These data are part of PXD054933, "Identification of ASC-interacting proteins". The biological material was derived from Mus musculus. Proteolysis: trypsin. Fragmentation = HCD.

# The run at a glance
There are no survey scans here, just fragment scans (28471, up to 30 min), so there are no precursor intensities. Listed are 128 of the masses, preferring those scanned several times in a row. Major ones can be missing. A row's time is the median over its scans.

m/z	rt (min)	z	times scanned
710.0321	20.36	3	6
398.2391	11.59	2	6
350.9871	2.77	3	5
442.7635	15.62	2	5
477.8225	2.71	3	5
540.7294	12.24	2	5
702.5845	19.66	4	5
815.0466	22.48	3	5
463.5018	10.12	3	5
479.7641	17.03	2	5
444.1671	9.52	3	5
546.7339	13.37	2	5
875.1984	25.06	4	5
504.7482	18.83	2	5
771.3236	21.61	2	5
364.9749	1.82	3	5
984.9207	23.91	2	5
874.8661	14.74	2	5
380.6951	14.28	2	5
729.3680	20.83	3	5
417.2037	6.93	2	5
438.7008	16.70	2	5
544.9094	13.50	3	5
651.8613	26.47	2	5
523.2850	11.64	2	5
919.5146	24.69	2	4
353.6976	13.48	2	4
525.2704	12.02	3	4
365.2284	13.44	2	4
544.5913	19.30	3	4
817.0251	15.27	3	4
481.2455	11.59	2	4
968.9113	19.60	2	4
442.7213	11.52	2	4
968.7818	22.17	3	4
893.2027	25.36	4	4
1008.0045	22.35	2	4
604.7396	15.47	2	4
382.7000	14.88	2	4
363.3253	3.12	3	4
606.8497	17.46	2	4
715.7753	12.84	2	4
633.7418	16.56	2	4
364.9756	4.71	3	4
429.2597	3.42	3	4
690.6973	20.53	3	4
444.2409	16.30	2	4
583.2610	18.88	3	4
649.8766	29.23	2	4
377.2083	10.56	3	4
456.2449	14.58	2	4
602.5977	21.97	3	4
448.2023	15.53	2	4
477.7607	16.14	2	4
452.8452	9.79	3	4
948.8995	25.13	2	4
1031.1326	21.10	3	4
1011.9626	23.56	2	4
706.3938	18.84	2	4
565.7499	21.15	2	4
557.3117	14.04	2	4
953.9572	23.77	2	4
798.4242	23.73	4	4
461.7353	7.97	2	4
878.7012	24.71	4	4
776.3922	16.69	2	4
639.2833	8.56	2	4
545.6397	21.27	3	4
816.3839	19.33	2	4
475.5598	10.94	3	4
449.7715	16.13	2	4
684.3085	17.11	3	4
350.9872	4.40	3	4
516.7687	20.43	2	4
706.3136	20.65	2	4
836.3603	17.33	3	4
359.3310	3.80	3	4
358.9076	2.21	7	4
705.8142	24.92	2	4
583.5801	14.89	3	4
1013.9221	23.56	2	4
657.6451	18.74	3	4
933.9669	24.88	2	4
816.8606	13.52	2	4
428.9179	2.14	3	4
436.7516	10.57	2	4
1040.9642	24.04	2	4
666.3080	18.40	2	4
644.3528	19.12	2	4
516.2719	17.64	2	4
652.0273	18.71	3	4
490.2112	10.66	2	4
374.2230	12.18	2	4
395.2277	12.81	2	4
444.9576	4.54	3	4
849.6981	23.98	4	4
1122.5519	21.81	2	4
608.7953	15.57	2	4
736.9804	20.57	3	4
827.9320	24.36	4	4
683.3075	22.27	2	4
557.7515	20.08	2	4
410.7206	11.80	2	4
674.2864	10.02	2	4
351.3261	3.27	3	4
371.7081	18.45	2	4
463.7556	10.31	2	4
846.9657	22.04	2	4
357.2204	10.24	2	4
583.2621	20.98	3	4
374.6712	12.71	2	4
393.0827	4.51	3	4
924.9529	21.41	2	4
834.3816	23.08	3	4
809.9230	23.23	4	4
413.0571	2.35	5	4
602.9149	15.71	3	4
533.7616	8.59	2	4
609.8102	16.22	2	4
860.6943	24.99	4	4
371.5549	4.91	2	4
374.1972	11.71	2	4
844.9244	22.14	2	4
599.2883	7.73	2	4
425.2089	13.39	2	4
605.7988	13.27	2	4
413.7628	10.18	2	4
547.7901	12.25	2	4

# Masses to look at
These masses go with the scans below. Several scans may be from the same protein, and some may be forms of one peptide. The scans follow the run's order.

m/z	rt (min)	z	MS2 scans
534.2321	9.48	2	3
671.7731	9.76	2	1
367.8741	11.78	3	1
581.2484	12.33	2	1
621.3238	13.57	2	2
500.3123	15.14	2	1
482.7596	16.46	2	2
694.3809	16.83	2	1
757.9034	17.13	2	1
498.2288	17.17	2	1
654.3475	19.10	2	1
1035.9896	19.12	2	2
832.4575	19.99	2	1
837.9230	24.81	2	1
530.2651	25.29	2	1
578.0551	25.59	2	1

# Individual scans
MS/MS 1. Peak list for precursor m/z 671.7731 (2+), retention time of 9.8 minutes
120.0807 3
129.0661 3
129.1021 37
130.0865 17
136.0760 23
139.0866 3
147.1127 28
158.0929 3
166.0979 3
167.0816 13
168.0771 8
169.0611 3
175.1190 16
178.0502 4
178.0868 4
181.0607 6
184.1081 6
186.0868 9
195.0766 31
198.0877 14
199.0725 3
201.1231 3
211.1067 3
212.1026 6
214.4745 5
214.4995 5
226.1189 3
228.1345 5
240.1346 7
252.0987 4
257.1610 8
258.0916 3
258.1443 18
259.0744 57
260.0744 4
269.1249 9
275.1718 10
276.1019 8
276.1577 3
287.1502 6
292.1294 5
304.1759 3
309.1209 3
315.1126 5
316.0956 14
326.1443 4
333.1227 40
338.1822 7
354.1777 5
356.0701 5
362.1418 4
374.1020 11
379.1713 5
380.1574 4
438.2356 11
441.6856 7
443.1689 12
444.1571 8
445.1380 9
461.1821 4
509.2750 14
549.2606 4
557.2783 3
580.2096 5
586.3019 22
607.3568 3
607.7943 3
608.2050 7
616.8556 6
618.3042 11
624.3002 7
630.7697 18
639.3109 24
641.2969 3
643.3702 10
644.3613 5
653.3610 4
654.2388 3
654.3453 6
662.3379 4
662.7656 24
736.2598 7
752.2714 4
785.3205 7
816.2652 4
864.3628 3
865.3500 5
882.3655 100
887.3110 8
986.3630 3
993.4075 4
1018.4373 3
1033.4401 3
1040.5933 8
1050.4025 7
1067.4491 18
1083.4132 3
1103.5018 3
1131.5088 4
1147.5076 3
Peak assignments: y7 (882.3655), b2-NH3 (259.0744), b3 (333.1227), y1-H2O (129.1021), y1 (147.1127), parent-H2O 2+ (662.7656), immonium Y (136.0760), y9 (1067.4491), y2-NH3 (258.1443), y1-NH3 (130.0865), y4 (509.2750), b3-NH3 (316.0956), b4-H2O (443.1689), y3 (438.2356), internal-PC[+58.0055]D (374.1020), y2 (275.1718), internal-PC[+58.0055]DA (445.1380), b3-CH4SO (269.1249), internal-GQ (186.0868), b8-H2O (887.3110), b2 (276.1019), y2-H2O (257.1610), b4-NH3 (444.1571), y5 (624.3002), y6 (785.3205), internal-PC[+58.0055]DAYQ (736.2598), internal-PC[+58.0055]DAY (608.2050), y7 2+ (441.6856), b2-CH4SO (212.1026), b3-H2O (315.1126), internal-YQ (292.1294), b7-H2O (816.2652), b4 (461.1821), y8-NH3 (993.4075), internal-GQ-CO (158.0929), y7-H2O (864.3628), b2-H2O (258.0916), internal-QP (226.1189)
Call: QM[+15.9949]GQPC[+58.0055]DAYQK
Conf.: probable, 90%
Also possible: -

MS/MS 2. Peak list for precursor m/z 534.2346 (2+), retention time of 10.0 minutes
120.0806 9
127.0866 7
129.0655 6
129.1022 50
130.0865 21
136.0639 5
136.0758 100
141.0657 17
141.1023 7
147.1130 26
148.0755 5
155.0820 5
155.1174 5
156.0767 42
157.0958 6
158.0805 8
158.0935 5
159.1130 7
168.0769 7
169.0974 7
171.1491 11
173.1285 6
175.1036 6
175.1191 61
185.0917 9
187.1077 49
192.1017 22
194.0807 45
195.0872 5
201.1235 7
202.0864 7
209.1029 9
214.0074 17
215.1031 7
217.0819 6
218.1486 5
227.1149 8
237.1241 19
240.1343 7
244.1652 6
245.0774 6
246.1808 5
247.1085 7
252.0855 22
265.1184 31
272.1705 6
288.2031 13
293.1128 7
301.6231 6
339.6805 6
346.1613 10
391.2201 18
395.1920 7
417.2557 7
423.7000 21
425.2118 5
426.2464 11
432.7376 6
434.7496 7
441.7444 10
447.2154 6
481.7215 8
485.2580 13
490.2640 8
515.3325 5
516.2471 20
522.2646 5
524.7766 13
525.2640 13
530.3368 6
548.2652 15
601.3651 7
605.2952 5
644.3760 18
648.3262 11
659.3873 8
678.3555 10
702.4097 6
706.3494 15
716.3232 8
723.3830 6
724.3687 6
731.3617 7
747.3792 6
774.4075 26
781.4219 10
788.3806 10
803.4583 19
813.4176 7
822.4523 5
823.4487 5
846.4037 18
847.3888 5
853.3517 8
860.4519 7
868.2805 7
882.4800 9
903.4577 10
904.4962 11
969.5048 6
Peak assignments: none made
Call: not identified
Part of the spectrum fits: YEDEINKR [z=2] - y1 (175.1191), b2 (293.1128), y3 (417.2557), y4 (530.3368), y5 (659.3873), y6 (774.4075), y7 (903.4577)

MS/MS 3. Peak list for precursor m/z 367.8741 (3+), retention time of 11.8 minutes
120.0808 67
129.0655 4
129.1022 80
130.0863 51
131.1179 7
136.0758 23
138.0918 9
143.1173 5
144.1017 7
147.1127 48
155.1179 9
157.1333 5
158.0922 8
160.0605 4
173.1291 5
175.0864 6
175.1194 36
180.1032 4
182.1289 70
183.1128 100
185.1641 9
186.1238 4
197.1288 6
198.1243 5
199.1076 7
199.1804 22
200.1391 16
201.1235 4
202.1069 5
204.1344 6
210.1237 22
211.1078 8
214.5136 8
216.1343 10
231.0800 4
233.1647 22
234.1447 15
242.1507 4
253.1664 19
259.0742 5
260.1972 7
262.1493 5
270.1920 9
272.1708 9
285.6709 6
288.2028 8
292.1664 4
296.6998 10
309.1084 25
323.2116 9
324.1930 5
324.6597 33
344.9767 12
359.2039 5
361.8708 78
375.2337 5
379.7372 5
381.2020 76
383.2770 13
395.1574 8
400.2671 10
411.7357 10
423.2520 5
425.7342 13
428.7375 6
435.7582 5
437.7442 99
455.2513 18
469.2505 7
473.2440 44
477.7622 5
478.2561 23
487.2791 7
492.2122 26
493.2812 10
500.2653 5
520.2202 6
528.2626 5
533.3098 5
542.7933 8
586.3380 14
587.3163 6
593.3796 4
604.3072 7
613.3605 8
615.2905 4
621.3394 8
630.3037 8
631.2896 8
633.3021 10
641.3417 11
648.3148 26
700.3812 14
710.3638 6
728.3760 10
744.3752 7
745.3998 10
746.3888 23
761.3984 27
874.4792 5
Peak assignments: y7 2+ (437.7442), y1-H2O (129.1022), parent-H2O 3+ (361.8708), y6 2+ (381.2020), y1-NH3 (130.0863), y1 (147.1127), y5 2+ (324.6597), y6 (761.3984), y4 (492.2122), y5 (648.3148), b8 2+ (478.2561), b2-H2O (210.1237), a2 (200.1391), y2 (234.1447), internal-LIR (383.2770), b7-H2O 2+ (425.7342), b5-H2O 2+ (296.6998), y2-H2O (216.1343), b3-H2O (323.2116), internal-IR (270.1920), y3 (395.1574), b2-NH3 (211.1078), y5-H2O (630.3037), y5-NH3 (631.2896), y8 2+ (487.2791), b8-H2O 2+ (469.2505), y6-NH3 (744.3752), y7-H2O 2+ (428.7375), internal-IRPC[+58.0055] (528.2626), y7 (874.4792), b3-NH3 (324.1930), internal-PC[+58.0055] (259.0742), b5-NH3 (593.3796), internal-PC[+58.0055]-CO (231.0800), y7 3+ (292.1664)
Call: QVLIRPC[+58.0055]SK
Conf.: probable, 90%
Also possible: -

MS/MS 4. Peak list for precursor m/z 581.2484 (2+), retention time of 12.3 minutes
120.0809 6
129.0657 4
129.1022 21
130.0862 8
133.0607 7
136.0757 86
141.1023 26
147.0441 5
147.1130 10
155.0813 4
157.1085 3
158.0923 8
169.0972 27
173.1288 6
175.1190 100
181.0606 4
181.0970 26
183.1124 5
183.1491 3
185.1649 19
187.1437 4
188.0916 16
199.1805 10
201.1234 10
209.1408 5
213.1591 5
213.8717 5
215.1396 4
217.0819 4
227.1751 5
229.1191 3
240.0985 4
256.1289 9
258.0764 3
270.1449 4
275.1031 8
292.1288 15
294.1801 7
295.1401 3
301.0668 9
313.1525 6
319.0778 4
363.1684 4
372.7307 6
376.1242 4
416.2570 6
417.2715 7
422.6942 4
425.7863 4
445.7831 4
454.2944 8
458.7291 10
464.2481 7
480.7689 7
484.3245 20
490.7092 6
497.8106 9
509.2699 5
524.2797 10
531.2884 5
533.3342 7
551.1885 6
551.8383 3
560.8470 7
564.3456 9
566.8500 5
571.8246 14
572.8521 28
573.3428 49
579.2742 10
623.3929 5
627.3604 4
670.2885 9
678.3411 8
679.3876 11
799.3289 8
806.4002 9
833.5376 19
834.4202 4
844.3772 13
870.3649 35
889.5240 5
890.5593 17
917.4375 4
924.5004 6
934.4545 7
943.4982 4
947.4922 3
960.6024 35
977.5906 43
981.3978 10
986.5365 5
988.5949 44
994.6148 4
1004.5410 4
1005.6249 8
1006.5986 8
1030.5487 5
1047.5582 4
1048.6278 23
Peak assignments: immonium Y (136.0757), y7 (870.3649), y1-H2O (129.1022), b2 (292.1288), y8-NH3 (981.3978), y1 (147.1130), y5 (670.2885), y1-NH3 (130.0862), b2-NH3 (275.1031), y6 (799.3289), y2 (294.1801), immonium F (120.0809), y8-H2O 2+ (490.7092), y4 (509.2699), b3 (363.1684)
Call: YQAEC[+58.0055]SQFK
Conf.: probable, 90%
Also possible: -

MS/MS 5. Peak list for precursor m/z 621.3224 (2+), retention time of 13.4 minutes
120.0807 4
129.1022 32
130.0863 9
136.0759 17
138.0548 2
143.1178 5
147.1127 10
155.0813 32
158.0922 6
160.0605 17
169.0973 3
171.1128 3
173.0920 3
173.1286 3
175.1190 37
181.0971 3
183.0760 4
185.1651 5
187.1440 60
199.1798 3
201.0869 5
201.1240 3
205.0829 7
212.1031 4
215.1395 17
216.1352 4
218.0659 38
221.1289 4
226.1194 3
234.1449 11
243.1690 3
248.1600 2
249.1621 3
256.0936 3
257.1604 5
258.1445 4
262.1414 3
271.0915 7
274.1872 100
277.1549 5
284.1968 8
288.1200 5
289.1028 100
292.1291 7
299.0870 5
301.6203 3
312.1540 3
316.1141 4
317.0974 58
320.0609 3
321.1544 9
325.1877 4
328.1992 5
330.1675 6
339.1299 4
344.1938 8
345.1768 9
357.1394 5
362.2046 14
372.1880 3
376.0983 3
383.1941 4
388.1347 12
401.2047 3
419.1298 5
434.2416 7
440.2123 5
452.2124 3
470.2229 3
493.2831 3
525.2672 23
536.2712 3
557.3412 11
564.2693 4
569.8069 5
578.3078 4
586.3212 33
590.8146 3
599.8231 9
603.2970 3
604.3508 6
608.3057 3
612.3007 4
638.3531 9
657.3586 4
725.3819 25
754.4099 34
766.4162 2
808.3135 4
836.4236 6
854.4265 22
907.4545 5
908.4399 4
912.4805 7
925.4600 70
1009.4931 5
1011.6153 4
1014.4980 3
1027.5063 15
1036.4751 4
Peak assignments: a2 (187.1440), y7 (754.4099), y5 (586.3212), y1-H2O (129.1022), b2 (215.1395), y10 (1027.5063), y1 (147.1127), y1-NH3 (130.0863), y9 (912.4805), b3 (330.1675), y10-H2O (1009.4931), y6 (657.3586), y2 (262.1414), b5-H2O (470.2229), b3-H2O (312.1540)
Call: TLDGTPAPNIDK
Conf.: confident, 99%
Also possible: -

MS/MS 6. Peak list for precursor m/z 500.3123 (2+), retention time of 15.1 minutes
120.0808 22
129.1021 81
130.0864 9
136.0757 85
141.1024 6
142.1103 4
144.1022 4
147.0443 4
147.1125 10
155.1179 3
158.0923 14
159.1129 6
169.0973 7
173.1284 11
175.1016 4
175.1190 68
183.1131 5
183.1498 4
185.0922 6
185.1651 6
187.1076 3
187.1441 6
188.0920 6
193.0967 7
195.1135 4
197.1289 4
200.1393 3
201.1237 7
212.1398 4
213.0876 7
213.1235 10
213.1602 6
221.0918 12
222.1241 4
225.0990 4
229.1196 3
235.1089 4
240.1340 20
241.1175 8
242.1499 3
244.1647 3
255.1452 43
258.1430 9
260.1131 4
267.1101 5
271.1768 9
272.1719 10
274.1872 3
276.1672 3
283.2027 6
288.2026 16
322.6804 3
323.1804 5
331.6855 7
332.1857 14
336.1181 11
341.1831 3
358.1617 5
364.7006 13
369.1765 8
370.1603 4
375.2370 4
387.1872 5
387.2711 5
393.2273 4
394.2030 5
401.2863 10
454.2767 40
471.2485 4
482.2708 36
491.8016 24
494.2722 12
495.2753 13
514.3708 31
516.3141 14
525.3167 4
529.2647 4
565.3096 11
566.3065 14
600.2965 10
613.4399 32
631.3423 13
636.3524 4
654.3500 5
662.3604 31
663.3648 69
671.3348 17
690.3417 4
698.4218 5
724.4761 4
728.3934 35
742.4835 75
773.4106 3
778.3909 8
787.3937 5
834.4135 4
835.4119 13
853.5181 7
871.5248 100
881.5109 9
Peak assignments: y7 (871.5248), y6 (742.4835), y1 (175.1190), y5 (613.4399), y4 (514.3708), parent-NH3 2+ (491.8016), b2-H2O (240.1340), y2 (288.2026), y1-NH3 (158.0923), y3 (401.2863), b2 (258.1430), y2-NH3 (271.1768), b2-NH3 (241.1175), b3-H2O (369.1765), y7-H2O (853.5181), internal-EEV (358.1617), b3 (387.1872), y6-H2O (724.4761), internal-EEVL (471.2485), b3-NH3 (370.1603)
Call: KEEVLILR
Conf.: confident, 99%
Also possible: -

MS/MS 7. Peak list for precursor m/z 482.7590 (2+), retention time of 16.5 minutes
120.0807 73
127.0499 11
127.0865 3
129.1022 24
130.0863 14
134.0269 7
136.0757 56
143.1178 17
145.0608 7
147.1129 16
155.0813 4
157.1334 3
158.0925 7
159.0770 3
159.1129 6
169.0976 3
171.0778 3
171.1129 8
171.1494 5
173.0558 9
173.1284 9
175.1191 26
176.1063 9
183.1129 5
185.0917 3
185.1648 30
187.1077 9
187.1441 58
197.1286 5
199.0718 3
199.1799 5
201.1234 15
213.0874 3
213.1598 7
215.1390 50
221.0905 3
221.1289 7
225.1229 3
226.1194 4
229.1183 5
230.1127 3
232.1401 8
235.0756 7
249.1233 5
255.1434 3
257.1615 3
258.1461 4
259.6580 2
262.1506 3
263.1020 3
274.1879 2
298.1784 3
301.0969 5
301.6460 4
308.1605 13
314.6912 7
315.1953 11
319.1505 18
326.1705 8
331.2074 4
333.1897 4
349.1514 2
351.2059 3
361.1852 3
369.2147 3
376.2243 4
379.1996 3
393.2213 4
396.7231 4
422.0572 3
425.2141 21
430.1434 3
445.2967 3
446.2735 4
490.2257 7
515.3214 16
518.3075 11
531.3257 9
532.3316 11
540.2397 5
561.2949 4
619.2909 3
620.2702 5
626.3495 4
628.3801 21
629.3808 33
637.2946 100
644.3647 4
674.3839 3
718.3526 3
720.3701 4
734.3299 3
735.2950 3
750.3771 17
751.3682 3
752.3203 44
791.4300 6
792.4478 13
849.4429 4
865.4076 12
Peak assignments: y5 (637.2946), a2 (187.1441), immonium Y (136.0757), b2 (215.1390), y1 (175.1191), y3 (425.2141), y5 2+ (319.1505), y6 (750.3771), internal-IPD (326.1705), y1-NH3 (158.0925), y5-NH3 (620.2702), y4 (540.2397), b2-H2O (197.1286)
Call: TLIPDSYR
Conf.: likely, 75%
Also possible: something else [unlikely, 25%]

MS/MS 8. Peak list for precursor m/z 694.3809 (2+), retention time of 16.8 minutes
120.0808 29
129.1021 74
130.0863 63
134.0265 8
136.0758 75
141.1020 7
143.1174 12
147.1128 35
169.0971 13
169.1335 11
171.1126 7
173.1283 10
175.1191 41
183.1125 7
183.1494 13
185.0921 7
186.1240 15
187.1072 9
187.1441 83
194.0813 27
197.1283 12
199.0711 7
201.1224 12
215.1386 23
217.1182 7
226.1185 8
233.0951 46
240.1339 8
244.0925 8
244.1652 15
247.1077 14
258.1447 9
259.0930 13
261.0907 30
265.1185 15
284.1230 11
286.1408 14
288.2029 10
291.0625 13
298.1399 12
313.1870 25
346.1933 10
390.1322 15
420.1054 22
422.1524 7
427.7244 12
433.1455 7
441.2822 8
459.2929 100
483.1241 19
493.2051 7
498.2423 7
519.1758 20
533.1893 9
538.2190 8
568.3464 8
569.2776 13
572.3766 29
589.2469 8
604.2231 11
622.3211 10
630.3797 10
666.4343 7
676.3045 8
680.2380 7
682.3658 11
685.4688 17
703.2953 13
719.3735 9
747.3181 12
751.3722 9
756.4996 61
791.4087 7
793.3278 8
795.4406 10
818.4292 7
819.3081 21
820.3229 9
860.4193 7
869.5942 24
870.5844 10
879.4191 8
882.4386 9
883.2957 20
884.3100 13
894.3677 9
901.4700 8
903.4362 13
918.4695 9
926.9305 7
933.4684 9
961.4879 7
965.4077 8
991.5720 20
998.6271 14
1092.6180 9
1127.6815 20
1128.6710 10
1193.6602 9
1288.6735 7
Peak assignments: y4 (459.2929), y1-H2O (129.1021), y1-NH3 (130.0863), y7 (756.4996), a2 (233.0951), y1 (147.1128), b2 (261.0907), y5 (572.3766), internal-PSK (313.1870), internal-C[+58.0055]EE (420.1054), y10 (1127.6815), b4 (519.1758), y6 (685.4688), b3 (390.1322), y9 (998.6271), b6 (703.2953), internal-C[+58.0055]EEI (533.1893), y4-H2O (441.2822), y11 (1288.6735)
Call: VC[+58.0055]EEIAIIPSKK
Conf.: probable, 90%
Also possible: -

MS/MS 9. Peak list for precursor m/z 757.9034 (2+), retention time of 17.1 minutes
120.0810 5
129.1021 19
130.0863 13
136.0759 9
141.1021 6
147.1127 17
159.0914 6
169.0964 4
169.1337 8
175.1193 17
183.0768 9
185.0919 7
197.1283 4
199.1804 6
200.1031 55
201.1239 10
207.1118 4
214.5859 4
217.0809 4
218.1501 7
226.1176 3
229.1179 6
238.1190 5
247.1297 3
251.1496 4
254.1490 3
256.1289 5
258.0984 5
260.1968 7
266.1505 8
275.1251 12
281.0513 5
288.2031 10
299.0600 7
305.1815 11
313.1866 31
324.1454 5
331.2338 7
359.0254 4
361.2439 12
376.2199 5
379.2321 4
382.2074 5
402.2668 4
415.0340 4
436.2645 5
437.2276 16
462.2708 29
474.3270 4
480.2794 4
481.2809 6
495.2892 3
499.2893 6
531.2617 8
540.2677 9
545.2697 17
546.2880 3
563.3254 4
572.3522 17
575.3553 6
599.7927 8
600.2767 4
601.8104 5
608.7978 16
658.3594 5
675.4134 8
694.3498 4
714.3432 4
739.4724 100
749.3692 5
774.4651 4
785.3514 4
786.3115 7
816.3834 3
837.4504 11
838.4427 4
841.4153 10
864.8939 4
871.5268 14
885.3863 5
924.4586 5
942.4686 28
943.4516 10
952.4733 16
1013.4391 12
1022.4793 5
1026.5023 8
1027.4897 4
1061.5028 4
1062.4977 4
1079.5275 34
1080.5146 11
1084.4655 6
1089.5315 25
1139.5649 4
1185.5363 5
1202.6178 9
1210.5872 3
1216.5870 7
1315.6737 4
Peak assignments: b2 (200.1031), b3 (313.1866), y10 (1089.5315), y1-H2O (129.1021), y1 (147.1127), y10 2+ (545.2697), y9 (952.4733), y1-NH3 (130.0863), y3 (305.1815), y8 (837.4504), y2-NH3 (201.1239), y11 (1202.6178), b2-NH3 (183.0768), b9 (1026.5023), y2 (218.1501), y4 (376.2199), y12 2+ (658.3594), y11 2+ (601.8104), immonium F (120.0810), b5 (563.3254)
Call: AQIIHDSFNLASAK
Conf.: confident, 99%
Also possible: -

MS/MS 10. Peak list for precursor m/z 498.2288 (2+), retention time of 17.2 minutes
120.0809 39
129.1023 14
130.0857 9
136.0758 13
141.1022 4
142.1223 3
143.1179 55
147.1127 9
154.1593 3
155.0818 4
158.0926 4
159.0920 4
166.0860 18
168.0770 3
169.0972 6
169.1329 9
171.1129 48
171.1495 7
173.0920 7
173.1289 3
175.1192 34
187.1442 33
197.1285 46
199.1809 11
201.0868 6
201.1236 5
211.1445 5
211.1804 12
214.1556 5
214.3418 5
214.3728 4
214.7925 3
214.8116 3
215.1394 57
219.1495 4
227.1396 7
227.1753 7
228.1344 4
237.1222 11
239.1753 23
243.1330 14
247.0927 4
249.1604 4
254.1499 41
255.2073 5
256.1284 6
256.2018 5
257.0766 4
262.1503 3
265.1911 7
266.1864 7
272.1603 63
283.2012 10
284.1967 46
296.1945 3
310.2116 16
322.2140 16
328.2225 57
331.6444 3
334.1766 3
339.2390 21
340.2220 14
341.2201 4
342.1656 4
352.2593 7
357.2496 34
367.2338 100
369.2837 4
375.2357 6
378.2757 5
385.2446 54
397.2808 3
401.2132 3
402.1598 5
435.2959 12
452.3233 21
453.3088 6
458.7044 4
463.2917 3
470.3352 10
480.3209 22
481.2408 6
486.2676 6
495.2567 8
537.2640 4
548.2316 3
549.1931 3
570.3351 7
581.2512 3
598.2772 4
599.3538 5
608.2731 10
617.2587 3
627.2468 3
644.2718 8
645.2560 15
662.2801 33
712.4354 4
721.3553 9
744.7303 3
Peak assignments: b3 (272.1603), b2 (215.1394), b2-H2O (197.1285), b3-H2O (254.1499), immonium F (120.0809), a2 (187.1442), b6 (662.2801), y1 (166.0860), b6-NH3 (645.2560), y2 (237.1222), b6-H2O (644.2718), y3 (334.1766), b5 (548.2316)
Call: LTGEM[+15.9949]NPAF
Conf.: confident, 98%
Also possible: -

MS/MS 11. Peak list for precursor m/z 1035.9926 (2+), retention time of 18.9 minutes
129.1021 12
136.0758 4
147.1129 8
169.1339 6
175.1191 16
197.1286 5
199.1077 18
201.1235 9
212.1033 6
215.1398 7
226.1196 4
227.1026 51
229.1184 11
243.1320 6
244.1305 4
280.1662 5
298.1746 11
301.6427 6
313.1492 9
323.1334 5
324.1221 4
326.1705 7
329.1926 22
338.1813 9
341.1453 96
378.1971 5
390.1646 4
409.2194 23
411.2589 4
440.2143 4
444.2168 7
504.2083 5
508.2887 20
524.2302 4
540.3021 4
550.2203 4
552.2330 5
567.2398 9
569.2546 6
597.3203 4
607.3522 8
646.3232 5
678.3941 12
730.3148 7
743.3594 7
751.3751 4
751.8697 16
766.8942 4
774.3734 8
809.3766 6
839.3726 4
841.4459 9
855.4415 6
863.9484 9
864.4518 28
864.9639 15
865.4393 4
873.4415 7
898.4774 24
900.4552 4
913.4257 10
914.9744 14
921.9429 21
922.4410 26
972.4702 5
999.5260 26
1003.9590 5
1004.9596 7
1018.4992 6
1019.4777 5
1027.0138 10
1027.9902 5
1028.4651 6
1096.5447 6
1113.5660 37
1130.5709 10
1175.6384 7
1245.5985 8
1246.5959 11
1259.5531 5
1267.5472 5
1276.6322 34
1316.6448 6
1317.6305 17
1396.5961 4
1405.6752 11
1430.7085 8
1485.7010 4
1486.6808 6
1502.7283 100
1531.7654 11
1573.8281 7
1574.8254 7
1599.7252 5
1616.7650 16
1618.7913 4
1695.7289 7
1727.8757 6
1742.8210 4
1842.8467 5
Peak assignments: y13 (1502.7283), internal-PEN (341.1453), internal-EP (227.1026), y10 (1113.5660), y11 (1276.6322), y16 2+ 13C (922.4410), y9 (999.5260), y8 (898.4774), y3 (409.2194), y16 2+ (921.9429), y4 (508.2887), internal-EP-CO (199.1077), y14 (1616.7650), y1 (175.1191), y13 2+ (751.8697), y6 (678.3941), a3 (298.1746), b2 (229.1184), y12 (1405.6752), y16-NH3 2+ (913.4257), a2 (201.1235), internal-PENPE (567.2398), y2 (338.1813), y5 (607.3522), y13-NH3 2+ (743.3594), b3 (326.1705), internal-NP (212.1033), b5 (569.2546), y10-NH3 (1096.5447), internal-NPEY (504.2083), b5-NH3 (552.2330), y16 (1842.8467), internal-PEN-H2O (323.1334), internal-PEY (390.1646), immonium Y (136.0758), y13-NH3 (1485.7010)
Call: VEPENPEYNTGYAVVAYR
Conf.: confident, 99%
Also possible: -

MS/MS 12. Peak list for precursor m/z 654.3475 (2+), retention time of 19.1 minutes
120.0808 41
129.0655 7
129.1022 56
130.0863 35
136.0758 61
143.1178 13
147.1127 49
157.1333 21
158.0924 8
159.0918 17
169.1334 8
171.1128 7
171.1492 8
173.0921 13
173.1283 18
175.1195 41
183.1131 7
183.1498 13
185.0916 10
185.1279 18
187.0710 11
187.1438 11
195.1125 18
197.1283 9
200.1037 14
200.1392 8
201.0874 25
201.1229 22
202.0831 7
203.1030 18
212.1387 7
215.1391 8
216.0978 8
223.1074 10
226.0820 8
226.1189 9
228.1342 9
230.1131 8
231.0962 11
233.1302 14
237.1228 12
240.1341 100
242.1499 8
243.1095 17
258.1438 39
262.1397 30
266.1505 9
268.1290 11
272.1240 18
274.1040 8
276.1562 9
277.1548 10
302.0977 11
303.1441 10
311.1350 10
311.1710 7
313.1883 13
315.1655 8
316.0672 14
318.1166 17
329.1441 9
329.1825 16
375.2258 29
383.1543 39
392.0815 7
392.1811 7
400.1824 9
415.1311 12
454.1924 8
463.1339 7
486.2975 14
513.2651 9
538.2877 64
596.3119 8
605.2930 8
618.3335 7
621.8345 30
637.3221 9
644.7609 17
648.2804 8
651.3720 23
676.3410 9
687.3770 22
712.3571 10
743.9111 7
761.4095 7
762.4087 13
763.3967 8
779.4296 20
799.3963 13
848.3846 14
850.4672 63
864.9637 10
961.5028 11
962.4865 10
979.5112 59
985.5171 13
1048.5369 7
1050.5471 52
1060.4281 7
Peak assignments: b3-H2O (240.1341), y4 (538.2877), y7 (850.4672), immonium Y (136.0758), y8 (979.5112), y1-H2O (129.1022), y9 (1050.5471), y1 (147.1127), b3 (258.1438), y1-NH3 (130.0863), y2 (262.1397), y3 (375.2258), y5 (651.3720), y6 (779.4296), internal-AEA (272.1240), b4 (329.1825), internal-AQI (313.1883), y6-NH3 (762.4087), y8-H2O (961.5028), y8-NH3 (962.4865), internal-EAQ-H2O (311.1350), internal-EAQ (329.1441), internal-AEAQ (400.1824), internal-YLD (392.1811), b4-H2O (311.1710)
Call: GSLAEAQIYLDK
Conf.: confident, 99%
Also possible: -

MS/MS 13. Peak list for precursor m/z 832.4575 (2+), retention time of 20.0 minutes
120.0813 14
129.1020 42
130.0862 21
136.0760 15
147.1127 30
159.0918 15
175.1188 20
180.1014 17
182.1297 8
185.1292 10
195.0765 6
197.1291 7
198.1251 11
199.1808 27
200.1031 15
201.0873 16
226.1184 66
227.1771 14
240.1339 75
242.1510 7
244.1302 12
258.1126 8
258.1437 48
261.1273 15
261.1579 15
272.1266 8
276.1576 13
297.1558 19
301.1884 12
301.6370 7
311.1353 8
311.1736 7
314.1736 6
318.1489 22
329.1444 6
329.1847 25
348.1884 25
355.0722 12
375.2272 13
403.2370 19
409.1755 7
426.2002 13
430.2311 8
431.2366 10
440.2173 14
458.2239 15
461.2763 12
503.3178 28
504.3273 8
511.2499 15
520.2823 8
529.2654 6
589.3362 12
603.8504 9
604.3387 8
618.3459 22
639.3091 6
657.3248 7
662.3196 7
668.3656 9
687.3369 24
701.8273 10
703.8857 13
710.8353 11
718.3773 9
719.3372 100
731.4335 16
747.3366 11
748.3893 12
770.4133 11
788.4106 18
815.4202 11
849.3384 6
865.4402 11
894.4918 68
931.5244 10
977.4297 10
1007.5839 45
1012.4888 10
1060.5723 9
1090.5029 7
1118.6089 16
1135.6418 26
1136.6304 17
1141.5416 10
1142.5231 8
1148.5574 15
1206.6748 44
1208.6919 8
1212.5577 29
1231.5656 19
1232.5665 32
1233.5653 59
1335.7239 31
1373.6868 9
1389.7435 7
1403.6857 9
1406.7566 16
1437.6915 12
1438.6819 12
Relative to scan 12, this peptide measures about 356.22 Da heavier. Recurring here: that scan's b3, b4 and y1. Shifted by that mass: scan 12's y2 to 618.3459 (y5 here), y3 to 731.4335 (y6 here), y4 to 894.4918 (y7 here), y5 to 1007.5839 (y8 here), y6 to 1135.6418 (y9 here).
Peak assignments: b3-H2O (240.1339), y7 (894.4918), b3 (258.1437), y8 (1007.5839), y10 (1206.6748), y1-H2O (129.1020), y11 (1335.7239), y1 (147.1127), y4 (503.3178), y9 (1135.6418), b4 (329.1847), y5 (618.3459), y1-NH3 (130.0862), y9-NH3 (1118.6089), y12 (1406.7566), y6 (731.4335), immonium Y (136.0760), b5 (458.2239), b6-H2O (511.2499), b5-H2O (440.2173), y2 (276.1576), y12 2+ (703.8857), y3 (375.2272), a4 (301.1884), b8 (770.4133), y10 2+ (603.8504), y11 2+ (668.3656), internal-AEA (272.1266), a5 (430.2311), internal-YLDK (520.2823), y12-NH3 (1389.7435), b7 (657.3248), b4-H2O (311.1736), b6 (529.2654), b7-H2O (639.3091), internal-LAE (314.1736)
Call: GSLAEAQIYLDKVEK
Conf.: probable, 90%
Also possible: -
Likely interfering peptide: LLPQAEM[+15.9949]FEQLSNK [z=2] - b2 (227.1771), y2 (261.1579), y3 (348.1884), y4 (461.2763), y5 (589.3362), y6 (718.3773), y8 (1012.4888), y10 (1212.5577)

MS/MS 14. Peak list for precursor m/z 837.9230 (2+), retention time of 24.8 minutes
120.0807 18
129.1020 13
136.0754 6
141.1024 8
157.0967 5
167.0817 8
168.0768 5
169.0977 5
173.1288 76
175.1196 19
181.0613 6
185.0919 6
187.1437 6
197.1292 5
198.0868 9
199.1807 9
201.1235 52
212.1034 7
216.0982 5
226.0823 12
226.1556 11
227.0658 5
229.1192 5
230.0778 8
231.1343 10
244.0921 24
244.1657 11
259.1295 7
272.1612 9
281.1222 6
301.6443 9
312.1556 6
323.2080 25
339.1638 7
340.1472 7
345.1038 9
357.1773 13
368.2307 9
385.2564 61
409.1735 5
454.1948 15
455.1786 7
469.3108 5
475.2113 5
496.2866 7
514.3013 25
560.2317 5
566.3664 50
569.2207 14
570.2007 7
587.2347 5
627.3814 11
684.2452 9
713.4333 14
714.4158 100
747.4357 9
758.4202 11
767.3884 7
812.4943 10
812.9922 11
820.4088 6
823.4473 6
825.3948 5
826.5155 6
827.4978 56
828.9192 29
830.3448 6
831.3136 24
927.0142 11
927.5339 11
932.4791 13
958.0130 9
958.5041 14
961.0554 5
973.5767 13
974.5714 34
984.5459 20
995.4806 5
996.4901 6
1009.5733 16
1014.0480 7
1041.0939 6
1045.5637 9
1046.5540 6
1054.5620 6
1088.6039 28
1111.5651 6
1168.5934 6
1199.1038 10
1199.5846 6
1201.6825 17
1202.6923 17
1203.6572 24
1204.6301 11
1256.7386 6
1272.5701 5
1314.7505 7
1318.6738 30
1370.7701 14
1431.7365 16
Peak assignments: y6 (714.4158), internal-IS-CO (173.1288), y3 (385.2564), y7 (827.4978), internal-IS (201.1235), y8 (974.5714), y11 (1318.6738), parent-H2O 2+ (828.9192), y9 (1088.6039), y4 (514.3013), b7-NH3 (831.3136), y10 (1203.6572), b2 (244.0921), y1 (175.1196), immonium F (120.0807), y12 (1431.7365), b4-H2O (454.1948), b5-H2O (569.2207), b3 (357.1773), b2-H2O (226.0823), y5 (627.3814), y3-NH3 (368.2307), internal-DDN (345.1038), b6-NH3 (684.2452), internal-DN (230.0778), b3-NH3 (340.1472), b5-NH3 (570.2007), b3-H2O (339.1638), y4-H2O (496.2866), b4-NH3 (455.1786), b7-H2O (830.3448), a2 (216.0982), b2-NH3 (227.0658), internal-DL (229.1192), b11-H2O (1272.5701), b5 (587.2347)
Call: QDLDDNFISLEPLR
Conf.: confident, 99%
Also possible: -

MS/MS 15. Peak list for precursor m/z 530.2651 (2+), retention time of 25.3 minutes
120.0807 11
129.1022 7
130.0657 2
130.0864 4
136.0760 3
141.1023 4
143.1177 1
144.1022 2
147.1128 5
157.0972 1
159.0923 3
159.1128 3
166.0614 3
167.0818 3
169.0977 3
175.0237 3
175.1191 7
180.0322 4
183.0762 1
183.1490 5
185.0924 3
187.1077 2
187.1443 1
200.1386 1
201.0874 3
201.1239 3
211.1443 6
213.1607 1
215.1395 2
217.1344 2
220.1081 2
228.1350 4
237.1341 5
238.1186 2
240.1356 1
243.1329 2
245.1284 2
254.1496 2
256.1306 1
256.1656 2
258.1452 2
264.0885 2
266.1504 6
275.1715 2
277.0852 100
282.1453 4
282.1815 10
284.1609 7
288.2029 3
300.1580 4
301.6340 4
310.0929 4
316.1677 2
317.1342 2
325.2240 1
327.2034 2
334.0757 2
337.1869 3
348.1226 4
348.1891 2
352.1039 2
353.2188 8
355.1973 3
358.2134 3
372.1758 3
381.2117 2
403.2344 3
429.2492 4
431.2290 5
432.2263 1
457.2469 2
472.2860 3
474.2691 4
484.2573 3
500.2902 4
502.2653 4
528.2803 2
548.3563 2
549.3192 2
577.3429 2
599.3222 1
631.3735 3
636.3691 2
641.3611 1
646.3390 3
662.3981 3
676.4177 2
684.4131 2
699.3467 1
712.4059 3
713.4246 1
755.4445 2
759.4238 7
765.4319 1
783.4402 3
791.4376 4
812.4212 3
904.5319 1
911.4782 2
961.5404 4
Peak assignments: y2 (277.0852), immonium F (120.0807), internal-PLA (282.1815), internal-PSV (284.1609), internal-PSV-H2O (266.1504), internal-PSVF (431.2290), y1 (180.0322), a5 (474.2691), b5 (502.2653), internal-FPLA (429.2492), y3 (348.1226), a2 (141.1023), a3 (228.1350), b7 (712.4059), b4 (355.1973), b2 (169.0977), b4-H2O (337.1869), b5-H2O (484.2573), b8 (783.4402), internal-FPL (358.2134), internal-PSVFP (528.2803), b3-H2O (238.1186), a7 (684.4131), a4 (327.2034), a8 (755.4445), b6 (599.3222), b8-H2O (765.4319), b3 (256.1306)
Call: APSVFPLAPC[+58.0055]
Conf.: probable, 90%
Also possible: -

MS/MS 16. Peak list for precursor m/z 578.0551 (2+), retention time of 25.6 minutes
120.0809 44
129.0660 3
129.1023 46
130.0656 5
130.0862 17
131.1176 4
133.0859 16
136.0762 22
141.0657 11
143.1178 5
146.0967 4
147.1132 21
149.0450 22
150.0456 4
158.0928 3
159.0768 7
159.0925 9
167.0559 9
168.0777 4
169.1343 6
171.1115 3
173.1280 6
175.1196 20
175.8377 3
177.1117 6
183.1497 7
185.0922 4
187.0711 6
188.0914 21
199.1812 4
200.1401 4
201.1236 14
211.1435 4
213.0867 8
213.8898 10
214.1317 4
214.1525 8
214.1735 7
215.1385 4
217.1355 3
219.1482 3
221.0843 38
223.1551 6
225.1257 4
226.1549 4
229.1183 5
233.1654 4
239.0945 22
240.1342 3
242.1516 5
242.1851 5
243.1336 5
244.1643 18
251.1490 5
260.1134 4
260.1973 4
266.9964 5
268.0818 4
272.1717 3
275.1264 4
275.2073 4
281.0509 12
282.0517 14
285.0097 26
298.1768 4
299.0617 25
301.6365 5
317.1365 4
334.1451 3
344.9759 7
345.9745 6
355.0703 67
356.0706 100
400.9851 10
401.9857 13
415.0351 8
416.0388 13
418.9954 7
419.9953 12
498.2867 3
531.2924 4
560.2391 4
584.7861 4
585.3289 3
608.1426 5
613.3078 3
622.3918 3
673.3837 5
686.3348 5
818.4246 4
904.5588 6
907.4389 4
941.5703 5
Peak assignments: none made
Call: unassigned

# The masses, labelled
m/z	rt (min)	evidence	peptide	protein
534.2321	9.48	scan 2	unassigned	-
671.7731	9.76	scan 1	QM[+15.9949]GQPC[+58.0055]DAYQK	Dsp
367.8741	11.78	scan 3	QVLIRPC[+58.0055]SK	Rps15a
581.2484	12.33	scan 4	YQAEC[+58.0055]SQFK	Dsp
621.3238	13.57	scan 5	TLDGTPAPNIDK	Anpep
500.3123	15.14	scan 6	KEEVLILR	Myo5a (or a close relative)
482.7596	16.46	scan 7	TLIPDSYR (uncertain)	Anpep, if the peptide is right
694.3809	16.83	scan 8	VC[+58.0055]EEIAIIPSKK	Rps17
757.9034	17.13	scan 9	AQIIHDSFNLASAK	Anpep
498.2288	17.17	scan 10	LTGEM[+15.9949]NPAF	Ifit1
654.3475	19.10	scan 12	GSLAEAQIYLDK	Ifit1
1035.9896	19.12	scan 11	VEPENPEYNTGYAVVAYR	Ifit1
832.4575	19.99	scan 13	GSLAEAQIYLDKVEK	Ifit1
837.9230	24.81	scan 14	QDLDDNFISLEPLR	Ifit1
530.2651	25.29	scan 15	APSVFPLAPC[+58.0055]	-
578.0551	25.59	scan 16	unassigned	-

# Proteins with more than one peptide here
- Scans 1 and 4: 2 peptides of Desmoplakin (Dsp, E9Q557). These scans cover residues 142-152 and 1077-1085 of its 2883 residues.
- Scans 5 and 9: 2 peptides of Aminopeptidase N (Anpep, P97449). These scans cover residues 141-152 and 658-671 of its 966 residues. Scan 7 may belong here too.
- Scans 10, 11, 12, 13 and 14: 5 peptides of Antiviral innate immune response effector IFIT1 (Ifit1, Q64282). These scans cover residues 106-120, 167-198 and 455-463 of its 463 residues.